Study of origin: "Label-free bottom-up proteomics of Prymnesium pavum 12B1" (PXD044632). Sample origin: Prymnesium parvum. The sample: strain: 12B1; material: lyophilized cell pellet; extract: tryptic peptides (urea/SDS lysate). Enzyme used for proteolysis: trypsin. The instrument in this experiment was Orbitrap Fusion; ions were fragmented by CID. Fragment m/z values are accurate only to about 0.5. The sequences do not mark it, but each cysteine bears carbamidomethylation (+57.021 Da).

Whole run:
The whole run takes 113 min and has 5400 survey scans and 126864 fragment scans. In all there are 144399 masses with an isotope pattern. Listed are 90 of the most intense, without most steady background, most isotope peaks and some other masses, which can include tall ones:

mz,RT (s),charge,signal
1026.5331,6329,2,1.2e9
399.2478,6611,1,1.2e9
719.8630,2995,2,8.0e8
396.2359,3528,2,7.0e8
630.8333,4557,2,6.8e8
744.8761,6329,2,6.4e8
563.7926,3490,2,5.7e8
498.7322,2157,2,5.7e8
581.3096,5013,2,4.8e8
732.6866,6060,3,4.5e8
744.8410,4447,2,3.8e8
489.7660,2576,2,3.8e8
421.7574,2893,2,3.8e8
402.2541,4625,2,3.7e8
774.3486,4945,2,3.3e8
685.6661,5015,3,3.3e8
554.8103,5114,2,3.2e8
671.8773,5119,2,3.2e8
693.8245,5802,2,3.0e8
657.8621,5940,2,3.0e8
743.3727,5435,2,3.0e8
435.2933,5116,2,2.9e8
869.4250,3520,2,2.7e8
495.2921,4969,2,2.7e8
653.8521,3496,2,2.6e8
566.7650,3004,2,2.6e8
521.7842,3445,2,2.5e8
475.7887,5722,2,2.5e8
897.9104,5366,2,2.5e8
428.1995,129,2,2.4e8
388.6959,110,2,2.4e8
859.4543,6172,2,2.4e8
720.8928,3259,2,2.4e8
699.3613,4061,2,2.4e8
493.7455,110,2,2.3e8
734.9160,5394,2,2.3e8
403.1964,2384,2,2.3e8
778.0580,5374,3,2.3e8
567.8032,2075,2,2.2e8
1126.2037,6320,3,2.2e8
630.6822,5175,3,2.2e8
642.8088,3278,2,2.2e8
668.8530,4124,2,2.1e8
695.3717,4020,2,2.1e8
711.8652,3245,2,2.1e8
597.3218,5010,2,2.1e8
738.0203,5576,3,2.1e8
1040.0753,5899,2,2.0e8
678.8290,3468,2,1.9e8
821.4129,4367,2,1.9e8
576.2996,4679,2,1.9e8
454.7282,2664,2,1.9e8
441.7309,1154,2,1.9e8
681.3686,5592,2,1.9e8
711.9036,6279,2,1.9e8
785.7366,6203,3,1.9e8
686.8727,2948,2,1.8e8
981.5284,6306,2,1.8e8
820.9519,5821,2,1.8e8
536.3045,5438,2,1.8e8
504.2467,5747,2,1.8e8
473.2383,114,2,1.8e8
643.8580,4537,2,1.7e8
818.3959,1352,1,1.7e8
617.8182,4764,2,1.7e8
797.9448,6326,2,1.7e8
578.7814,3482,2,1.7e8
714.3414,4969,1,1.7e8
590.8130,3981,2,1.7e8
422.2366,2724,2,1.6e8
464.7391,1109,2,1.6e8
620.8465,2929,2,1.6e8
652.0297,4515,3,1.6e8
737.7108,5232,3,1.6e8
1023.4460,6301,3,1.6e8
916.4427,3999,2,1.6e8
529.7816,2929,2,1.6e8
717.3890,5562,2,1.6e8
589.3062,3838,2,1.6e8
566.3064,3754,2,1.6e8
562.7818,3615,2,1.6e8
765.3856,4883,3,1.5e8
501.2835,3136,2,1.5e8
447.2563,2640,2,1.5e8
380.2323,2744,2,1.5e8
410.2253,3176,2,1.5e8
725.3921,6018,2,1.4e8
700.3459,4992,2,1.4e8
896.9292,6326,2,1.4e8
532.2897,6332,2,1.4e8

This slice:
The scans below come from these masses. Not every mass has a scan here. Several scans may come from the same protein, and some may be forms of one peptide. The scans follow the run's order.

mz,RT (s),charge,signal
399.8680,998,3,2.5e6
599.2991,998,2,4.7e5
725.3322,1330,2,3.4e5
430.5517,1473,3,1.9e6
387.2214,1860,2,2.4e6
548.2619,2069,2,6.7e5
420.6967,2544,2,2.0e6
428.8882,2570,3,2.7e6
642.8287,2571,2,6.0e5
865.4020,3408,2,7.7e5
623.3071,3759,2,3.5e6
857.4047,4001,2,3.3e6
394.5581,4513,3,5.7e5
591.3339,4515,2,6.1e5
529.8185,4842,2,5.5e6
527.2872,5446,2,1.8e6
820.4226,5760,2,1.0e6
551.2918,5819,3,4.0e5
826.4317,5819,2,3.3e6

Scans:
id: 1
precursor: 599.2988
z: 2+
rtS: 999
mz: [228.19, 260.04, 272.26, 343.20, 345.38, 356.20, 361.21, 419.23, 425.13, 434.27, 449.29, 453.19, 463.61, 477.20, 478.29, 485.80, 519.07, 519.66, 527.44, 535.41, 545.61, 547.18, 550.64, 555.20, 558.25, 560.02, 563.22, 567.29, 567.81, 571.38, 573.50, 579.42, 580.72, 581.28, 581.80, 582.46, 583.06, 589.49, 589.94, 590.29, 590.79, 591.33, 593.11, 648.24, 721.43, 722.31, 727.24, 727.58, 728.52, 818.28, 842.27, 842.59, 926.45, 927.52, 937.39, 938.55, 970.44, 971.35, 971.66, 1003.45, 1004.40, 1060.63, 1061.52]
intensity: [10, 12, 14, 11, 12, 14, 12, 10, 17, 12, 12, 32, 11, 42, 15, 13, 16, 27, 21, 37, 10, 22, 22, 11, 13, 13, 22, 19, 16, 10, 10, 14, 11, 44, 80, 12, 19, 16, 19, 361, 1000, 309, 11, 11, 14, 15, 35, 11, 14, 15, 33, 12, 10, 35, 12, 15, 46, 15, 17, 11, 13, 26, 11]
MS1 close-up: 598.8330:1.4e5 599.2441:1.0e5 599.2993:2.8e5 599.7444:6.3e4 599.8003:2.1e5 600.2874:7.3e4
Proposed sequence: QVQDHINTSR - almost certain
Protein: Uncharacterized protein (AB1Y20_009519, A0AB34K4G8)
Peak assignments:
453.19: b4-18
477.20: y4
478.29: y4+i
535.41: y9(2+)
727.24: y6
842.27: y7
970.44: y8
971.35: y8+i

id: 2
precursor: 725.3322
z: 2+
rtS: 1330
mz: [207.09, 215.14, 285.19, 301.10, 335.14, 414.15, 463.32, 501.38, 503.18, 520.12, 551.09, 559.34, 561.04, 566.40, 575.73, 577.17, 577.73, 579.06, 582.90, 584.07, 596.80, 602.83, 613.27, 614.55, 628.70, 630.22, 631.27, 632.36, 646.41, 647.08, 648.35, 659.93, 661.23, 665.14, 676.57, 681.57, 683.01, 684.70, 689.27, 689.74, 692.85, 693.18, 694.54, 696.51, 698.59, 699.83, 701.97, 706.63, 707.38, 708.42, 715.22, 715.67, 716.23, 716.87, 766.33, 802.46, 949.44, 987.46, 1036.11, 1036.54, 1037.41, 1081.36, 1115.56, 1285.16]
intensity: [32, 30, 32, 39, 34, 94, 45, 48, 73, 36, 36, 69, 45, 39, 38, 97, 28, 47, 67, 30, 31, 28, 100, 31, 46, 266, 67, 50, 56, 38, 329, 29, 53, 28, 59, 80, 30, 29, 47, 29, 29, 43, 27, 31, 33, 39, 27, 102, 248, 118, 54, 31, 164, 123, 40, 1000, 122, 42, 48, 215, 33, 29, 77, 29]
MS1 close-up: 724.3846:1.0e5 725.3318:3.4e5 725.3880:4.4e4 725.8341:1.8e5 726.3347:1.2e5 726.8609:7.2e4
Proposed sequence: ADNLSM(ox)PQGGGASTK - almost certain
Protein: Uncharacterized protein (AB1Y20_009519, A0AB34K4G8)
Peak assignments:
301.10: b3
335.14: y3
414.15: b4
463.32: y5
501.38: b5
559.34: y7-18
577.17: y7
630.22: b6-18
648.35: b6
716.23: prec-18(2+)
802.46: y9
949.44: y10
987.46: b10
1036.54: y11
1037.41: y11+i
1115.56: b12

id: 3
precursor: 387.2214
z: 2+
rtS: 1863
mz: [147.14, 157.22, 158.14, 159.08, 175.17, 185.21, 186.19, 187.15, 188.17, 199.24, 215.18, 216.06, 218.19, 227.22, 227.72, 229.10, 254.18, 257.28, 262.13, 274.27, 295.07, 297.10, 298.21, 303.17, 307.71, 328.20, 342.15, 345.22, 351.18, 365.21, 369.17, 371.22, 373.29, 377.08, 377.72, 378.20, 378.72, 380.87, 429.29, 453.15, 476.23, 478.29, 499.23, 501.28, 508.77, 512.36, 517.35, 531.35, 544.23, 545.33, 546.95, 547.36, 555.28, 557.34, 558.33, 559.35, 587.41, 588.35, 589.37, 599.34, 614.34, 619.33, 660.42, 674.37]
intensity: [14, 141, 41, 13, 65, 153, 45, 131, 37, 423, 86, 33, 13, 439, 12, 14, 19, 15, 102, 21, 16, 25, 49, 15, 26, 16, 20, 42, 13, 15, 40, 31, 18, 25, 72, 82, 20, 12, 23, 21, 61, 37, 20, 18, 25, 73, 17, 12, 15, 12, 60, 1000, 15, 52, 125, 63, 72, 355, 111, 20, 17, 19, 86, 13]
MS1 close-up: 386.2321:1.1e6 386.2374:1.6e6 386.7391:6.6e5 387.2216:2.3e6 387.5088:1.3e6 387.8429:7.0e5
Proposed sequence: ILAVDDK - highly likely
Protein: Uncharacterized protein (AB1Y20_009519, A0AB34K4G8)
Peak assignments:
199.24: a2
227.22: b2
262.13: y2
274.27: y5(2+)
298.21: b3
377.08: y3
378.20: prec-18(2+)
476.23: y4
512.36: b5
547.36: y5
599.34: a6
660.42: y6

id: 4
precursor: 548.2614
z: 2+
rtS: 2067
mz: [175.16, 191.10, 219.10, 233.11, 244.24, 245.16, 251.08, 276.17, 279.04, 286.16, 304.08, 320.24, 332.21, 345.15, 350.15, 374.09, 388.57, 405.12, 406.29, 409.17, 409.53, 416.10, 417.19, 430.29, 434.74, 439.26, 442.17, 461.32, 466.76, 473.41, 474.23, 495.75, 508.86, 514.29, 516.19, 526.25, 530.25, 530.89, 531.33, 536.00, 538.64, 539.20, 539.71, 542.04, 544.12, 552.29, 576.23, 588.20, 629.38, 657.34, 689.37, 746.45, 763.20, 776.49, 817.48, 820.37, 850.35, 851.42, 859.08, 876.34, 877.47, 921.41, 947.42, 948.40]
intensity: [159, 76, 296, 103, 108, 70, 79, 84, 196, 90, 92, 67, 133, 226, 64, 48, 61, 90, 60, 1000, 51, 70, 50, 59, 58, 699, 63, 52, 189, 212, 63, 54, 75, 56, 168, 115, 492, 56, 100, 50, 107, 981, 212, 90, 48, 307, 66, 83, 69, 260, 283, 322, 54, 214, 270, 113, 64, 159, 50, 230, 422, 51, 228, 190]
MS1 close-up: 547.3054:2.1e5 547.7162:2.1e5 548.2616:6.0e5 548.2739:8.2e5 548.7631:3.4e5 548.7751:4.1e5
Proposed sequence: YDAGHIYTR - almost certain
Protein: Uncharacterized protein (AB1Y20_009519, A0AB34K4G8)
Peak assignments:
175.16: y1
251.08: a2
276.17: y2
279.04: b2
332.21: b3-18
345.15: y5(2+)
350.15: b3
409.17: y7(2+)
439.26: y3
466.76: y8(2+)
526.25: b5-18
539.20: prec-18(2+)
544.12: b5
552.29: y4
629.38: a6
657.34: b6
689.37: y5
746.45: y6
817.48: y7
820.37: b7
921.41: b8

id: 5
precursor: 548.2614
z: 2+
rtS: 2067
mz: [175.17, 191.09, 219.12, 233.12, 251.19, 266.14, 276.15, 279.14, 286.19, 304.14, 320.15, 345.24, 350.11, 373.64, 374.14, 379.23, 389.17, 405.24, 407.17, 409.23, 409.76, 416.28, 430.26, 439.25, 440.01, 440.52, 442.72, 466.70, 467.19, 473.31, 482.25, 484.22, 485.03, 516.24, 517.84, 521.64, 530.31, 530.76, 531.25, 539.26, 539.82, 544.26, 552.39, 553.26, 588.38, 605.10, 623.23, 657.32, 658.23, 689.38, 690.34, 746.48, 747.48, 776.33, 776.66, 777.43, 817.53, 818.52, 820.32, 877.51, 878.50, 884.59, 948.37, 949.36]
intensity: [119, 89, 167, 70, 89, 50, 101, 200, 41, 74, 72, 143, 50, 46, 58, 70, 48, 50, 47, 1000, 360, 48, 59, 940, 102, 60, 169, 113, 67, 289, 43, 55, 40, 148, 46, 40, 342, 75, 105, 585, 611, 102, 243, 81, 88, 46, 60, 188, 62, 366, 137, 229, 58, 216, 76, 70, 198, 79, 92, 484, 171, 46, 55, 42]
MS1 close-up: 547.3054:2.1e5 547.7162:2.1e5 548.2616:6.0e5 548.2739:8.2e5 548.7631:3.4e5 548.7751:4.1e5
The same precursor as scan 4 and at about the same time. The peaks in common include that scan's y3, y4, y5, y5(2+), y6, y7, y7(2+) and y8(2+).
Proposed sequence: YDAGHIYTR - almost certain
Protein: Uncharacterized protein (AB1Y20_009519, A0AB34K4G8)
Peak assignments:
175.17: y1
251.19: a2
276.15: y2
279.14: b2
345.24: y5(2+)
350.11: b3
379.23: a4
389.17: b4-18
407.17: b4
409.23: y7(2+)
439.25: y3
466.70: y8(2+)
516.24: a5
539.26: prec-18(2+)
544.26: b5
552.39: y4
553.26: y4+i
657.32: b6
658.23: b6+i
689.38: y5
690.34: y5+i
746.48: y6
747.48: y6+i
817.53: y7
818.52: y7+i
820.32: b7

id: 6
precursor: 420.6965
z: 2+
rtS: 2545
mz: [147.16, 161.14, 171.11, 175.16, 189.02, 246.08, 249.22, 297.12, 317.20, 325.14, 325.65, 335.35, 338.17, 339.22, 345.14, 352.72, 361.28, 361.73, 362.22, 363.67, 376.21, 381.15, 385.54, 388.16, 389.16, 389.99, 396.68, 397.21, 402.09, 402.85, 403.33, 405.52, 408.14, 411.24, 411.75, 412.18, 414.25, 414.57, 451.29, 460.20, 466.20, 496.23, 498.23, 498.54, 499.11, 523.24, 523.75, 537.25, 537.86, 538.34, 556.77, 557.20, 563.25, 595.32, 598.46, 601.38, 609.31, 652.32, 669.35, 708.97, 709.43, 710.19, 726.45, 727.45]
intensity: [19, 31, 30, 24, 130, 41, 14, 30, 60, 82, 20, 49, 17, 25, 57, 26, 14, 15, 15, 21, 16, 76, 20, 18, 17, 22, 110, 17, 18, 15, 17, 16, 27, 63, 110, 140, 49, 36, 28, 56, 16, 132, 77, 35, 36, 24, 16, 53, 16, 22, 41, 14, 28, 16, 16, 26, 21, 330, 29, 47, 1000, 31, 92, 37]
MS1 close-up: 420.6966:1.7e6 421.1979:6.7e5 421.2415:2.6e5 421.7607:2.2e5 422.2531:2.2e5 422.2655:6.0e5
Proposed sequence: MGGVDSFK - almost certain
Protein: Uncharacterized protein (AB1Y20_009519, A0AB34K4G8)
Peak assignments:
161.14: a2
171.11: b2-18
189.02: b2
246.08: b3
345.14: b4
381.15: y3
411.75: prec-18(2+)
460.20: b5
496.23: y4
652.32: y6
709.43: y7

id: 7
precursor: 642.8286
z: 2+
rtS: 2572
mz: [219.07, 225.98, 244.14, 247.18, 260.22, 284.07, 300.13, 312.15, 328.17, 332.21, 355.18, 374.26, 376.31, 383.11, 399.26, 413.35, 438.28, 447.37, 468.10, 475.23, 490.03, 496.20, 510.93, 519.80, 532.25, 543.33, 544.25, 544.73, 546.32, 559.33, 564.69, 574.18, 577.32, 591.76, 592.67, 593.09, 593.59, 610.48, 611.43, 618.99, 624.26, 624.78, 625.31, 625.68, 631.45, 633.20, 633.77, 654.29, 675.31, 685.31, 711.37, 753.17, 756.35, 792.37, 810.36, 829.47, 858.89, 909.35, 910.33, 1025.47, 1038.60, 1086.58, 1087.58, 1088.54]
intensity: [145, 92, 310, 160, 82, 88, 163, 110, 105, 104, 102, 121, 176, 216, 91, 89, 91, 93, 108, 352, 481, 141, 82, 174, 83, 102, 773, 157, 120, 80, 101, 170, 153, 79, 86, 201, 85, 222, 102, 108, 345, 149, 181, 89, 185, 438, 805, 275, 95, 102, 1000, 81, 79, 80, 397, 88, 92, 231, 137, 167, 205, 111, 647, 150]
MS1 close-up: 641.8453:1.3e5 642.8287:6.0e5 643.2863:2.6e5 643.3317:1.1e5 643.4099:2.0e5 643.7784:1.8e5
Proposed sequence: FVEVVGPGDTHK - almost certain
Protein: Uncharacterized protein (AB1Y20_009519, A0AB34K4G8)
Peak assignments:
219.07: a2
247.18: b2
284.07: y2
376.31: b3
475.23: b4
519.80: y10(2+)
546.32: a5
574.18: b5
631.45: b6
633.77: prec-18(2+)
654.29: y6
711.37: y7
792.37: y8-18
810.36: y8
909.35: y9
910.33: y9+i
1038.60: y10

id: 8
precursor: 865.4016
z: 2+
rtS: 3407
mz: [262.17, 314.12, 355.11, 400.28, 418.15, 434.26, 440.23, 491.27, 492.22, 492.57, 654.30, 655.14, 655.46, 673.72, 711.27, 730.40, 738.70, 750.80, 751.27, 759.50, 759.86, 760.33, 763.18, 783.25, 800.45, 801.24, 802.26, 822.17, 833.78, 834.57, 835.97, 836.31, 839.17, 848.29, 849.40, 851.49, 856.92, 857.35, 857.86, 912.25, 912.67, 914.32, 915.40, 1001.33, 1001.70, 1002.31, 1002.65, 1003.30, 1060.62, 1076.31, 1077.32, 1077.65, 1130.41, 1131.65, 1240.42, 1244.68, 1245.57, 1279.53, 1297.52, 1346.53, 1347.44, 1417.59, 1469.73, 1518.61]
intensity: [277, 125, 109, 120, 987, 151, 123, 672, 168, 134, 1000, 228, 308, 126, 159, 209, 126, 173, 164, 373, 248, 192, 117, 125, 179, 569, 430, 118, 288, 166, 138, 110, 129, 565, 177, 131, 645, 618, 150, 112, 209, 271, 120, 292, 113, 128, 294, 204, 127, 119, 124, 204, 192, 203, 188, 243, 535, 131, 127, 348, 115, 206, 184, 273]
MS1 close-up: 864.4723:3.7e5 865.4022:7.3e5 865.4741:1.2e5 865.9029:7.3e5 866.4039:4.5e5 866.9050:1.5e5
Proposed sequence: IVTATNESLM(ox)YGGDSR - almost certain
Protein: Uncharacterized protein (AB1Y20_009519, A0AB34K4G8)
Peak assignments:
262.17: y2
314.12: b3
434.26: y4
491.27: y5
492.22: y5+i
654.30: y6
655.14: y6+i
711.27: b7-18
759.50: y14(2+)
783.25: y7-18
801.24: y7
857.35: prec-17(2+)
914.32: y8
915.40: y8+i
1001.33: y9
1130.41: y10
1244.68: y11
1279.53: b12-17

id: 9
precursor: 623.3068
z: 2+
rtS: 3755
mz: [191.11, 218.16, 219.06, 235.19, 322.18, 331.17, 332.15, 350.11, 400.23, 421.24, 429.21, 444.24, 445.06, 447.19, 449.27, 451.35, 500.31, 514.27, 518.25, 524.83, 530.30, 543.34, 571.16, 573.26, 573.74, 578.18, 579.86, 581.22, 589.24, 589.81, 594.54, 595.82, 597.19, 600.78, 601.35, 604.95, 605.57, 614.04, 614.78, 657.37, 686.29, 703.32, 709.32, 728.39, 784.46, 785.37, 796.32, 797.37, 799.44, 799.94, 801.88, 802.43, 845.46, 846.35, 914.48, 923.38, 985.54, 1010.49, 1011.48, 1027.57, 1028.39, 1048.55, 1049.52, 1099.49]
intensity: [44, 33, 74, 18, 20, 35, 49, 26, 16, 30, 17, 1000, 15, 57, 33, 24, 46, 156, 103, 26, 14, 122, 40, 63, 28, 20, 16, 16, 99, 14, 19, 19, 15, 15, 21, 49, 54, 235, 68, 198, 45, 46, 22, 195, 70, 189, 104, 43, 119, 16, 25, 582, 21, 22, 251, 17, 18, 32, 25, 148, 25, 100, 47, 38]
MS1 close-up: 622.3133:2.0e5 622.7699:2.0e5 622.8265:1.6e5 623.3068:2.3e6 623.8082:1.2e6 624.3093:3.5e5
Proposed sequence: SMLDAANVPEAK - almost certain
Protein: Uncharacterized protein (AB1Y20_009519, A0AB34K4G8)
Peak assignments:
191.11: a2
218.16: y2
219.06: b2
332.15: b3
429.21: b4-18
444.24: y4
445.06: y4+i
447.19: b4
500.31: b5-18
514.27: y10(2+)
518.25: b5
543.34: y5
589.24: b6
614.04: prec-18(2+)
657.37: y6
686.29: b7-17
703.32: b7
728.39: y7
784.46: b8-18
785.37: b8-17
799.44: y8
802.43: b8
914.48: y9
1027.57: y10
1099.49: b11

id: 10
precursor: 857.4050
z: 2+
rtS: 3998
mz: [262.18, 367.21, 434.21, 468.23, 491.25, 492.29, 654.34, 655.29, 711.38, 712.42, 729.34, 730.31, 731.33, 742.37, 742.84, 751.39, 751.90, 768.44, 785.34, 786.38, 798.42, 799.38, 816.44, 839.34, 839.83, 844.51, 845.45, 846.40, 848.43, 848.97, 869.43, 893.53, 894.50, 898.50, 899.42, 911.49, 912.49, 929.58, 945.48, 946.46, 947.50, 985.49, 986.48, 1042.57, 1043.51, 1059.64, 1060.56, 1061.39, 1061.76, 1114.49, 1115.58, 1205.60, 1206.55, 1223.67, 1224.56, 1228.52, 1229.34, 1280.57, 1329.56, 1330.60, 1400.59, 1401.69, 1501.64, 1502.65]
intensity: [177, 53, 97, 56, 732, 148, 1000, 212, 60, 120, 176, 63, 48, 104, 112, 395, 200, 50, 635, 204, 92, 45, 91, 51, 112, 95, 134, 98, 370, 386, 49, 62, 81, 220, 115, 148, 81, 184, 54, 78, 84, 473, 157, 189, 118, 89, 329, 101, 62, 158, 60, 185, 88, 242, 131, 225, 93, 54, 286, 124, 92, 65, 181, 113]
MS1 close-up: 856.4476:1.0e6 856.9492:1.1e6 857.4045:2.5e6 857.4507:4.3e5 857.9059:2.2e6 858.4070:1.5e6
Relative to scan 8, this peptide measures about 15.99 Da lighter. The peaks in common include scan 8's y2, y4, y5 and y6. Shifted by that mass: scan 8's y7 to 785.34, y8 to 898.50, y9 to 985.49, y10 to 1114.49, y11 to 1228.52.
Proposed sequence: IVTATNESLMYGGDSR - almost certain
Protein: Uncharacterized protein (AB1Y20_009519, A0AB34K4G8)
Peak assignments:
262.18: y2
367.21: b4-18
434.21: y4
468.23: b5-18
491.25: y5
492.29: y5+i
654.34: y6
655.29: y6+i
711.38: b7-18
712.42: b7-17
729.34: b7
730.31: b7+i
742.37: y14-18(2+)
751.39: y14(2+)
768.44: y7-17
785.34: y7
786.38: y7+i
798.42: b8-18
816.44: b8
848.43: prec-18(2+)
898.50: y8
899.42: y8+i
911.49: b9-18
929.58: b9
985.49: y9
986.48: y9+i
1042.57: b10-18
1060.56: b10
1061.39: b10+i
1114.49: y10
1115.58: y10+i
1205.60: b11-18
1223.67: b11
1224.56: b11+i
1228.52: y11
1229.34: y11+i
1280.57: b12
1329.56: y12
1330.60: y12+i
1400.59: y13
1401.69: y13+i
1501.64: y14
1502.65: y14+i

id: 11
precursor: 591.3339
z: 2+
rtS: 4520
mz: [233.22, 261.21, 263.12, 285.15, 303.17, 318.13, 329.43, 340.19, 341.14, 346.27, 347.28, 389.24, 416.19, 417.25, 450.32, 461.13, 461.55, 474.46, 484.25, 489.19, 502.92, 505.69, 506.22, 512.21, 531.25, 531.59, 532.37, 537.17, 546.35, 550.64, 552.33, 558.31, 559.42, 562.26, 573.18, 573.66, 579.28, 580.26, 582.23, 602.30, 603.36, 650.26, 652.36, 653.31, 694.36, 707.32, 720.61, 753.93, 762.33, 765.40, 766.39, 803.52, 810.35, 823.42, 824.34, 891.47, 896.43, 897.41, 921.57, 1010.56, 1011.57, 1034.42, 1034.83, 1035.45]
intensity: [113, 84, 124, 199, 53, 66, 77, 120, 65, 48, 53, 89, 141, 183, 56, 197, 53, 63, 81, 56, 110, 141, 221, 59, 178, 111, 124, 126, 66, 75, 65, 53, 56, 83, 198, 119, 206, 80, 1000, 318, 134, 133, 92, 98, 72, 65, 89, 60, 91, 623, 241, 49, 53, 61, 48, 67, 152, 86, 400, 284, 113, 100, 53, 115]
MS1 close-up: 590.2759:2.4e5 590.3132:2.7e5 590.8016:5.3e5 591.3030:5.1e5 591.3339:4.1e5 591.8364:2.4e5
Proposed sequence: FIGVIDSFRK - almost certain
Protein: Uncharacterized protein (AB1Y20_009519, A0AB34K4G8)
Peak assignments:
233.22: a2
261.21: b2
285.15: y2-18
303.17: y2
318.13: b3
389.24: a4
417.25: b4
450.32: y3
512.21: b5-18
537.17: y4
582.23: prec-18(2+)
652.36: y5
765.40: y6
766.39: y6+i
921.57: y8
1034.42: y9
1035.45: b9

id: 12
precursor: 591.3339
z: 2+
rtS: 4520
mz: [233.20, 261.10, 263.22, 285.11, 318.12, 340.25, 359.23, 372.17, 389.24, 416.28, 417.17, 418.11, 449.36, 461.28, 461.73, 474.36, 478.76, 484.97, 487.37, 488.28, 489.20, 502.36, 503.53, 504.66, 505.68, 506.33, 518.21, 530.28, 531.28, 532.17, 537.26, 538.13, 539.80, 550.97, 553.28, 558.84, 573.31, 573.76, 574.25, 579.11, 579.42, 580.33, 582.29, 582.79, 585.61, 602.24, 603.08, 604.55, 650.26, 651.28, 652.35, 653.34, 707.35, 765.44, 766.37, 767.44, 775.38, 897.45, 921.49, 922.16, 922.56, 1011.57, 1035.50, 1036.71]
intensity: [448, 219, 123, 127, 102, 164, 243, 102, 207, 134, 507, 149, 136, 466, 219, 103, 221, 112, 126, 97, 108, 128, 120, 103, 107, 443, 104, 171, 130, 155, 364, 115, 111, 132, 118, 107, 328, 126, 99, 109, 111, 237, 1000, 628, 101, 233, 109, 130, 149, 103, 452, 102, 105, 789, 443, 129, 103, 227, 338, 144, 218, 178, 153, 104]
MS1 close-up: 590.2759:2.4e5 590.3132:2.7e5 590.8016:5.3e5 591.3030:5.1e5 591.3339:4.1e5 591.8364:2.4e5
Same precursor as scan 11 and at about the same time. Shared peaks include scan 11's b2, b3, b4, b9, y4, y5, y6 and y8.
Proposed sequence: FIGVIDSFRK - almost certain
Protein: Uncharacterized protein (AB1Y20_009519, A0AB34K4G8)
Peak assignments:
233.20: a2
261.10: b2
318.12: b3
389.24: a4
417.17: b4
418.11: b4+i
461.28: y8(2+)
530.28: b5
537.26: y4
538.13: y4+i
582.29: prec-18(2+)
652.35: y5
653.34: y5+i
765.44: y6
766.37: y6+i
921.49: y8
1035.50: b9

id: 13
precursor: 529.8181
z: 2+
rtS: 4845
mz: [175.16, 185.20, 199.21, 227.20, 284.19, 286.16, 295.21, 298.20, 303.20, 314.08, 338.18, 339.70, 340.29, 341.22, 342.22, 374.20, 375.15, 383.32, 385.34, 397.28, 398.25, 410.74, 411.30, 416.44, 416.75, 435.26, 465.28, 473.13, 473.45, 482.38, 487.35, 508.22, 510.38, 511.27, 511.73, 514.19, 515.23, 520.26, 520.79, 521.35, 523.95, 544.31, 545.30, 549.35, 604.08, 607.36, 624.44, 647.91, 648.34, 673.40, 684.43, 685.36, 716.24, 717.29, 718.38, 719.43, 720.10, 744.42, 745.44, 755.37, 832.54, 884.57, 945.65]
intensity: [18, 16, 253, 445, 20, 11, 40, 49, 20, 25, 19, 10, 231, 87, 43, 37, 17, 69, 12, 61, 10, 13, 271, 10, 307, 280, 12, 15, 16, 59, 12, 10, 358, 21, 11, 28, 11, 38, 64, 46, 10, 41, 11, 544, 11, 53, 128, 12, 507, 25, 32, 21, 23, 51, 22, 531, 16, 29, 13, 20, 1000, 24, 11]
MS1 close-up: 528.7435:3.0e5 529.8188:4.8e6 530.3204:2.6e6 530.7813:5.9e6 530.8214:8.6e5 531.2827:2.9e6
Proposed sequence: LLLAVNPYR - almost certain
Protein: Uncharacterized protein (AB1Y20_009519, A0AB34K4G8)
Peak assignments:
175.16: y1
199.21: a2
227.20: b2
340.29: b3
383.32: a4
411.30: b4
416.75: y7(2+)
435.26: y3
482.38: a5
510.38: b5
511.27: b5+i
520.79: prec-18(2+)
549.35: y4
607.36: b6-17
624.44: b6
648.34: y5
719.43: y6
832.54: y7
884.57: b8

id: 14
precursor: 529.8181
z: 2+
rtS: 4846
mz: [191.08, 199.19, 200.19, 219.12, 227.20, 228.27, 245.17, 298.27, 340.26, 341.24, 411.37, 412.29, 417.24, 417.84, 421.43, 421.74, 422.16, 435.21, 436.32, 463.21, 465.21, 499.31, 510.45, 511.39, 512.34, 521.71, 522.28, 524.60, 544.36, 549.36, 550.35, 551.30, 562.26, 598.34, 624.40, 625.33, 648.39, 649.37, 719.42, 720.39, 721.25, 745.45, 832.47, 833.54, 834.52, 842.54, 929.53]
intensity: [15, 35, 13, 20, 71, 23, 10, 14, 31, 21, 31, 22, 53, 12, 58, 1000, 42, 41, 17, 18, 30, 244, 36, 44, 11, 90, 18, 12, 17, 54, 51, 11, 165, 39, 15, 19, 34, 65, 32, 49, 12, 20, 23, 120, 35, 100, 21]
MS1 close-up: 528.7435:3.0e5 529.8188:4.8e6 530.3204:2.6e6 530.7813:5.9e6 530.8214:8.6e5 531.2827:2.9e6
The same precursor as scan 13 and at about the same time. Shared peaks include scan 13's b4, b5, b6, y3, y4, y5, y6 and y7.
Proposed sequence: LLLAVNPYR - highly likely
Protein: Uncharacterized protein (AB1Y20_009519, A0AB34K4G8)
Peak assignments:
199.19: a2
227.20: b2
340.26: b3
411.37: b4
417.24: y3-18
435.21: y3
510.45: b5
521.71: prec-17(2+)
549.36: y4
624.40: b6
648.39: y5
719.42: y6
832.47: y7

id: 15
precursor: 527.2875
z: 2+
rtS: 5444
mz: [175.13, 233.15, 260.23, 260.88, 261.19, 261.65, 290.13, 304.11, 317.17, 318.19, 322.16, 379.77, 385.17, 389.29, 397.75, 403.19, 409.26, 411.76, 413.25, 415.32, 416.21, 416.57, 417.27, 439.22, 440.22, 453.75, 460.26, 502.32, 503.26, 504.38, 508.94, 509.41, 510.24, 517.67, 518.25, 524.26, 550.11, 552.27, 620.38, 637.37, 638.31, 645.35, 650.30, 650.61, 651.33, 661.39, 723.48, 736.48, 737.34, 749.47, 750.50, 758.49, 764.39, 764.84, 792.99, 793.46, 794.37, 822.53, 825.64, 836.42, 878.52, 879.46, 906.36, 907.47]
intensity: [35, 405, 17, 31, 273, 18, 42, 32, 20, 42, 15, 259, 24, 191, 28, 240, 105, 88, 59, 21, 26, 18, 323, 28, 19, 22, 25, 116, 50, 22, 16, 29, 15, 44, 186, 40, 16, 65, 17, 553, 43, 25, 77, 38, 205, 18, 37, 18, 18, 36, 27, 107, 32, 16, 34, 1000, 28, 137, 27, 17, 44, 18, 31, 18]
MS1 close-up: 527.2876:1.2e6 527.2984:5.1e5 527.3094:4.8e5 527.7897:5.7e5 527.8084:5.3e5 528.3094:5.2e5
Relative to scan 11, the neutral mass is about 128.09 Da lighter. Recurring here: that scan's b2, b3 and b4. Moved by the same mass: scan 11's y2 to 175.13 (y1 here), y3 to 322.16 (y2 here), y4 to 409.26 (y3 here), y5 to 524.26 (y4 here), y6 to 637.37 (y5 here).
Proposed sequence: FIGVIDSFR - almost certain
Protein: Uncharacterized protein (AB1Y20_009519, A0AB34K4G8)
Peak assignments:
175.13: y1
233.15: a2
261.19: b2
290.13: a3
304.11: y2-18
318.19: b3
322.16: y2
389.29: a4
409.26: y3
417.27: b4
453.75: y8(2+)
502.32: a5
518.25: prec-18(2+)
524.26: y4
637.37: y5
638.31: y5+i
645.35: b6
793.46: y7
794.37: y7+i

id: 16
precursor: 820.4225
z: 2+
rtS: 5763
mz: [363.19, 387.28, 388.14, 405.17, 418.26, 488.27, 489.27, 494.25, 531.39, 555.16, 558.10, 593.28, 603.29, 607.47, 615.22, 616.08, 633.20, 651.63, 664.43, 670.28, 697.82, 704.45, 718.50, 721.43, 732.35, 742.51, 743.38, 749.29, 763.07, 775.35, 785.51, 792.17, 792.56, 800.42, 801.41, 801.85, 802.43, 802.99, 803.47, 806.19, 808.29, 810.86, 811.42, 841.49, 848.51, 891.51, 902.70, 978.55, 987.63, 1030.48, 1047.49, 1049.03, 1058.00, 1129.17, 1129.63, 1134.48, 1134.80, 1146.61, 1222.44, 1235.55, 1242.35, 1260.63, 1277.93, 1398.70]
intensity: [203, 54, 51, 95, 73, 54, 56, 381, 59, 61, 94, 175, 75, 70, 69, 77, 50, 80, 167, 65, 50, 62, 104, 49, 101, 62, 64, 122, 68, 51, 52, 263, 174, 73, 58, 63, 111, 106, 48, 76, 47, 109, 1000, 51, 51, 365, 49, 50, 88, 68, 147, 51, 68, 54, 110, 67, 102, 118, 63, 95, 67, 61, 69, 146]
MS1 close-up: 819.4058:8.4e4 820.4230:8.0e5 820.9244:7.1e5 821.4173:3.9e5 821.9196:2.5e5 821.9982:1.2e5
Proposed sequence: QLYTSGVVQAVMSTR - almost certain
Protein: Uncharacterized protein (AB1Y20_009519, A0AB34K4G8)
Peak assignments:
363.19: y3
387.28: b3-18
405.17: b3
488.27: b4-18
489.27: b4-17
494.25: y4
593.28: y5 or b5
633.20: b6-17
664.43: y6
721.43: a7
732.35: b7-17
749.29: b7
775.35: y7-17
792.56: y7
811.42: prec-18(2+)
848.51: b8
891.51: y8
1047.49: b10 or y10
1129.63: b11-17
1146.61: b11
1235.55: y12
1260.63: b12-17
1398.70: y13

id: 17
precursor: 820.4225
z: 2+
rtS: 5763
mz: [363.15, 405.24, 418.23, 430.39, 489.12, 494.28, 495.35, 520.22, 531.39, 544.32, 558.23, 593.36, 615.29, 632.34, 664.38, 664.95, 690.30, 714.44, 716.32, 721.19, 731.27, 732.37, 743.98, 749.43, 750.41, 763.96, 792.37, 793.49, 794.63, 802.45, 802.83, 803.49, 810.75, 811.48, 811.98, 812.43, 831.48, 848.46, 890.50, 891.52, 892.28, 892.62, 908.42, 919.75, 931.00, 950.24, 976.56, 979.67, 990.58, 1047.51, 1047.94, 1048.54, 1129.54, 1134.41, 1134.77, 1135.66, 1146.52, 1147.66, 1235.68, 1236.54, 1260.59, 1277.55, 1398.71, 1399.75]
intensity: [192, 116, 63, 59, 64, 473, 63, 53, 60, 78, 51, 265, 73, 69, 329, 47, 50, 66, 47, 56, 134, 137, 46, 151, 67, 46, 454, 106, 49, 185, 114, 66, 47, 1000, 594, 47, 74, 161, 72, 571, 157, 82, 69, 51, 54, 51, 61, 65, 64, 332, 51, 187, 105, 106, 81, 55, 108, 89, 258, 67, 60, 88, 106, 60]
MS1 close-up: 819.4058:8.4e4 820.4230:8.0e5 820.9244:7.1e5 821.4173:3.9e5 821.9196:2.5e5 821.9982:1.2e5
Same precursor as scan 16 and at about the same time. Shared peaks include scan 16's b11, y3, y4, y6, y7, y8, y12 and y13.
Proposed sequence: QLYTSGVVQAVMSTR - almost certain
Protein: Uncharacterized protein (AB1Y20_009519, A0AB34K4G8)
Peak assignments:
363.15: y3
405.24: b3
494.28: y4
495.35: y4+i
593.36: y5 or b5
632.34: b6-18
664.38: y6
732.37: b7-17
749.43: b7
750.41: b7+i
792.37: y7
793.49: y7+i
811.48: prec-18(2+)
831.48: b8-17
848.46: b8
891.52: y8
976.56: b9
990.58: y9
1047.51: y10
1129.54: b11-17
1134.77: y11
1135.66: y11+i
1146.52: b11
1147.66: b11+i
1235.68: y12
1236.54: y12+i
1260.59: b12-17
1277.55: b12
1398.71: y13
1399.75: y13+i

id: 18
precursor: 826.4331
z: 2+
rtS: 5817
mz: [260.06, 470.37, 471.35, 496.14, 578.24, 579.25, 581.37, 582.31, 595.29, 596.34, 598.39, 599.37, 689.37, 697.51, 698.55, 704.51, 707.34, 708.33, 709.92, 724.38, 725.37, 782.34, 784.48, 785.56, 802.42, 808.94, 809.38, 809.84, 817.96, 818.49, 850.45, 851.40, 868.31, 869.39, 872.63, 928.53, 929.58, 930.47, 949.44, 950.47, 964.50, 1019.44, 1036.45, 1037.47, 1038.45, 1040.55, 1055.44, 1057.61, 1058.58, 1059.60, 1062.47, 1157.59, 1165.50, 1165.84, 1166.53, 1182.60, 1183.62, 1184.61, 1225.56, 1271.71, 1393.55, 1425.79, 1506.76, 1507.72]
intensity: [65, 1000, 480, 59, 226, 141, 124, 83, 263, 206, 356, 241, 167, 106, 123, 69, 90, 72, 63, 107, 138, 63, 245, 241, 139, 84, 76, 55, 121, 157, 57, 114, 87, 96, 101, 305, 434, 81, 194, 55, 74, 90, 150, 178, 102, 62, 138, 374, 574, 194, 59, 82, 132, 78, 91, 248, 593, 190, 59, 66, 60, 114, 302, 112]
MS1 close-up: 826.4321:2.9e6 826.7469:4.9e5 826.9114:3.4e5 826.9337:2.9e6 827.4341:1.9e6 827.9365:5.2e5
Proposed sequence: SFFNVEGSSVQPIIK - almost certain
Protein: Uncharacterized protein (AB1Y20_009519, A0AB34K4G8)
Peak assignments:
260.06: y2
470.37: y4
496.14: b4
578.24: b5-17
581.37: y5-17
595.29: b5
598.39: y5
697.51: y6
707.34: b6-17
724.38: b6
784.48: y7
850.45: b8-18
851.40: b8-17
868.31: b8
928.53: y9
1036.45: b10-18
1037.47: b10-17
1038.45: b10-17+i
1040.55: y10-17
1057.61: y10
1165.50: b11-17
1182.60: b11

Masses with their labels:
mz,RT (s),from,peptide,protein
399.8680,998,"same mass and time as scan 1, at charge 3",QVQDHINTSR,Uncharacterized protein (A0AB34K4G8)
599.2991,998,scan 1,QVQDHINTSR,Uncharacterized protein (A0AB34K4G8)
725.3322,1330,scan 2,ADNLSM(ox)PQGGGASTK,Uncharacterized protein (A0AB34K4G8)
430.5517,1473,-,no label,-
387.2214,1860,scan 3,ILAVDDK,Uncharacterized protein (A0AB34K4G8)
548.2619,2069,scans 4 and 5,YDAGHIYTR,Uncharacterized protein (A0AB34K4G8)
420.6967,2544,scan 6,MGGVDSFK,Uncharacterized protein (A0AB34K4G8)
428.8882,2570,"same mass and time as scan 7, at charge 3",FVEVVGPGDTHK,Uncharacterized protein (A0AB34K4G8)
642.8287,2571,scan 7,FVEVVGPGDTHK,Uncharacterized protein (A0AB34K4G8)
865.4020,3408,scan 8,IVTATNESLM(ox)YGGDSR,Uncharacterized protein (A0AB34K4G8)
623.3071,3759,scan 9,SMLDAANVPEAK,Uncharacterized protein (A0AB34K4G8)
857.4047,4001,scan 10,IVTATNESLMYGGDSR,Uncharacterized protein (A0AB34K4G8)
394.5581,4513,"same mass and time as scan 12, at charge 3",FIGVIDSFRK,Uncharacterized protein (A0AB34K4G8)
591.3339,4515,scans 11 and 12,FIGVIDSFRK,Uncharacterized protein (A0AB34K4G8)
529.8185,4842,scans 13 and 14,LLLAVNPYR,Uncharacterized protein (A0AB34K4G8)
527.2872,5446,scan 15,FIGVIDSFR,Uncharacterized protein (A0AB34K4G8)
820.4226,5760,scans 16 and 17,QLYTSGVVQAVMSTR,Uncharacterized protein (A0AB34K4G8)
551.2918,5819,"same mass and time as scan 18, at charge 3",SFFNVEGSSVQPIIK,Uncharacterized protein (A0AB34K4G8)
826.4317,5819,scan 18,SFFNVEGSSVQPIIK,Uncharacterized protein (A0AB34K4G8)

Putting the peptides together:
- Scans 1, 2, 3, 4, 5, 6, 7, 8, 9, 10, 11, 12, 13, 14, 15, 16, 17 and 18: 13 peptides of Uncharacterized protein (AB1Y20_009519, A0AB34K4G8). These scans cover residues 40-48, 52-60, 217-224, 351-366, 545-554, 593-607, 641-652, 1177-1183, 1190-1201, 1247-1261, 1298-1312 and 1365-1374 of its 1374 residues.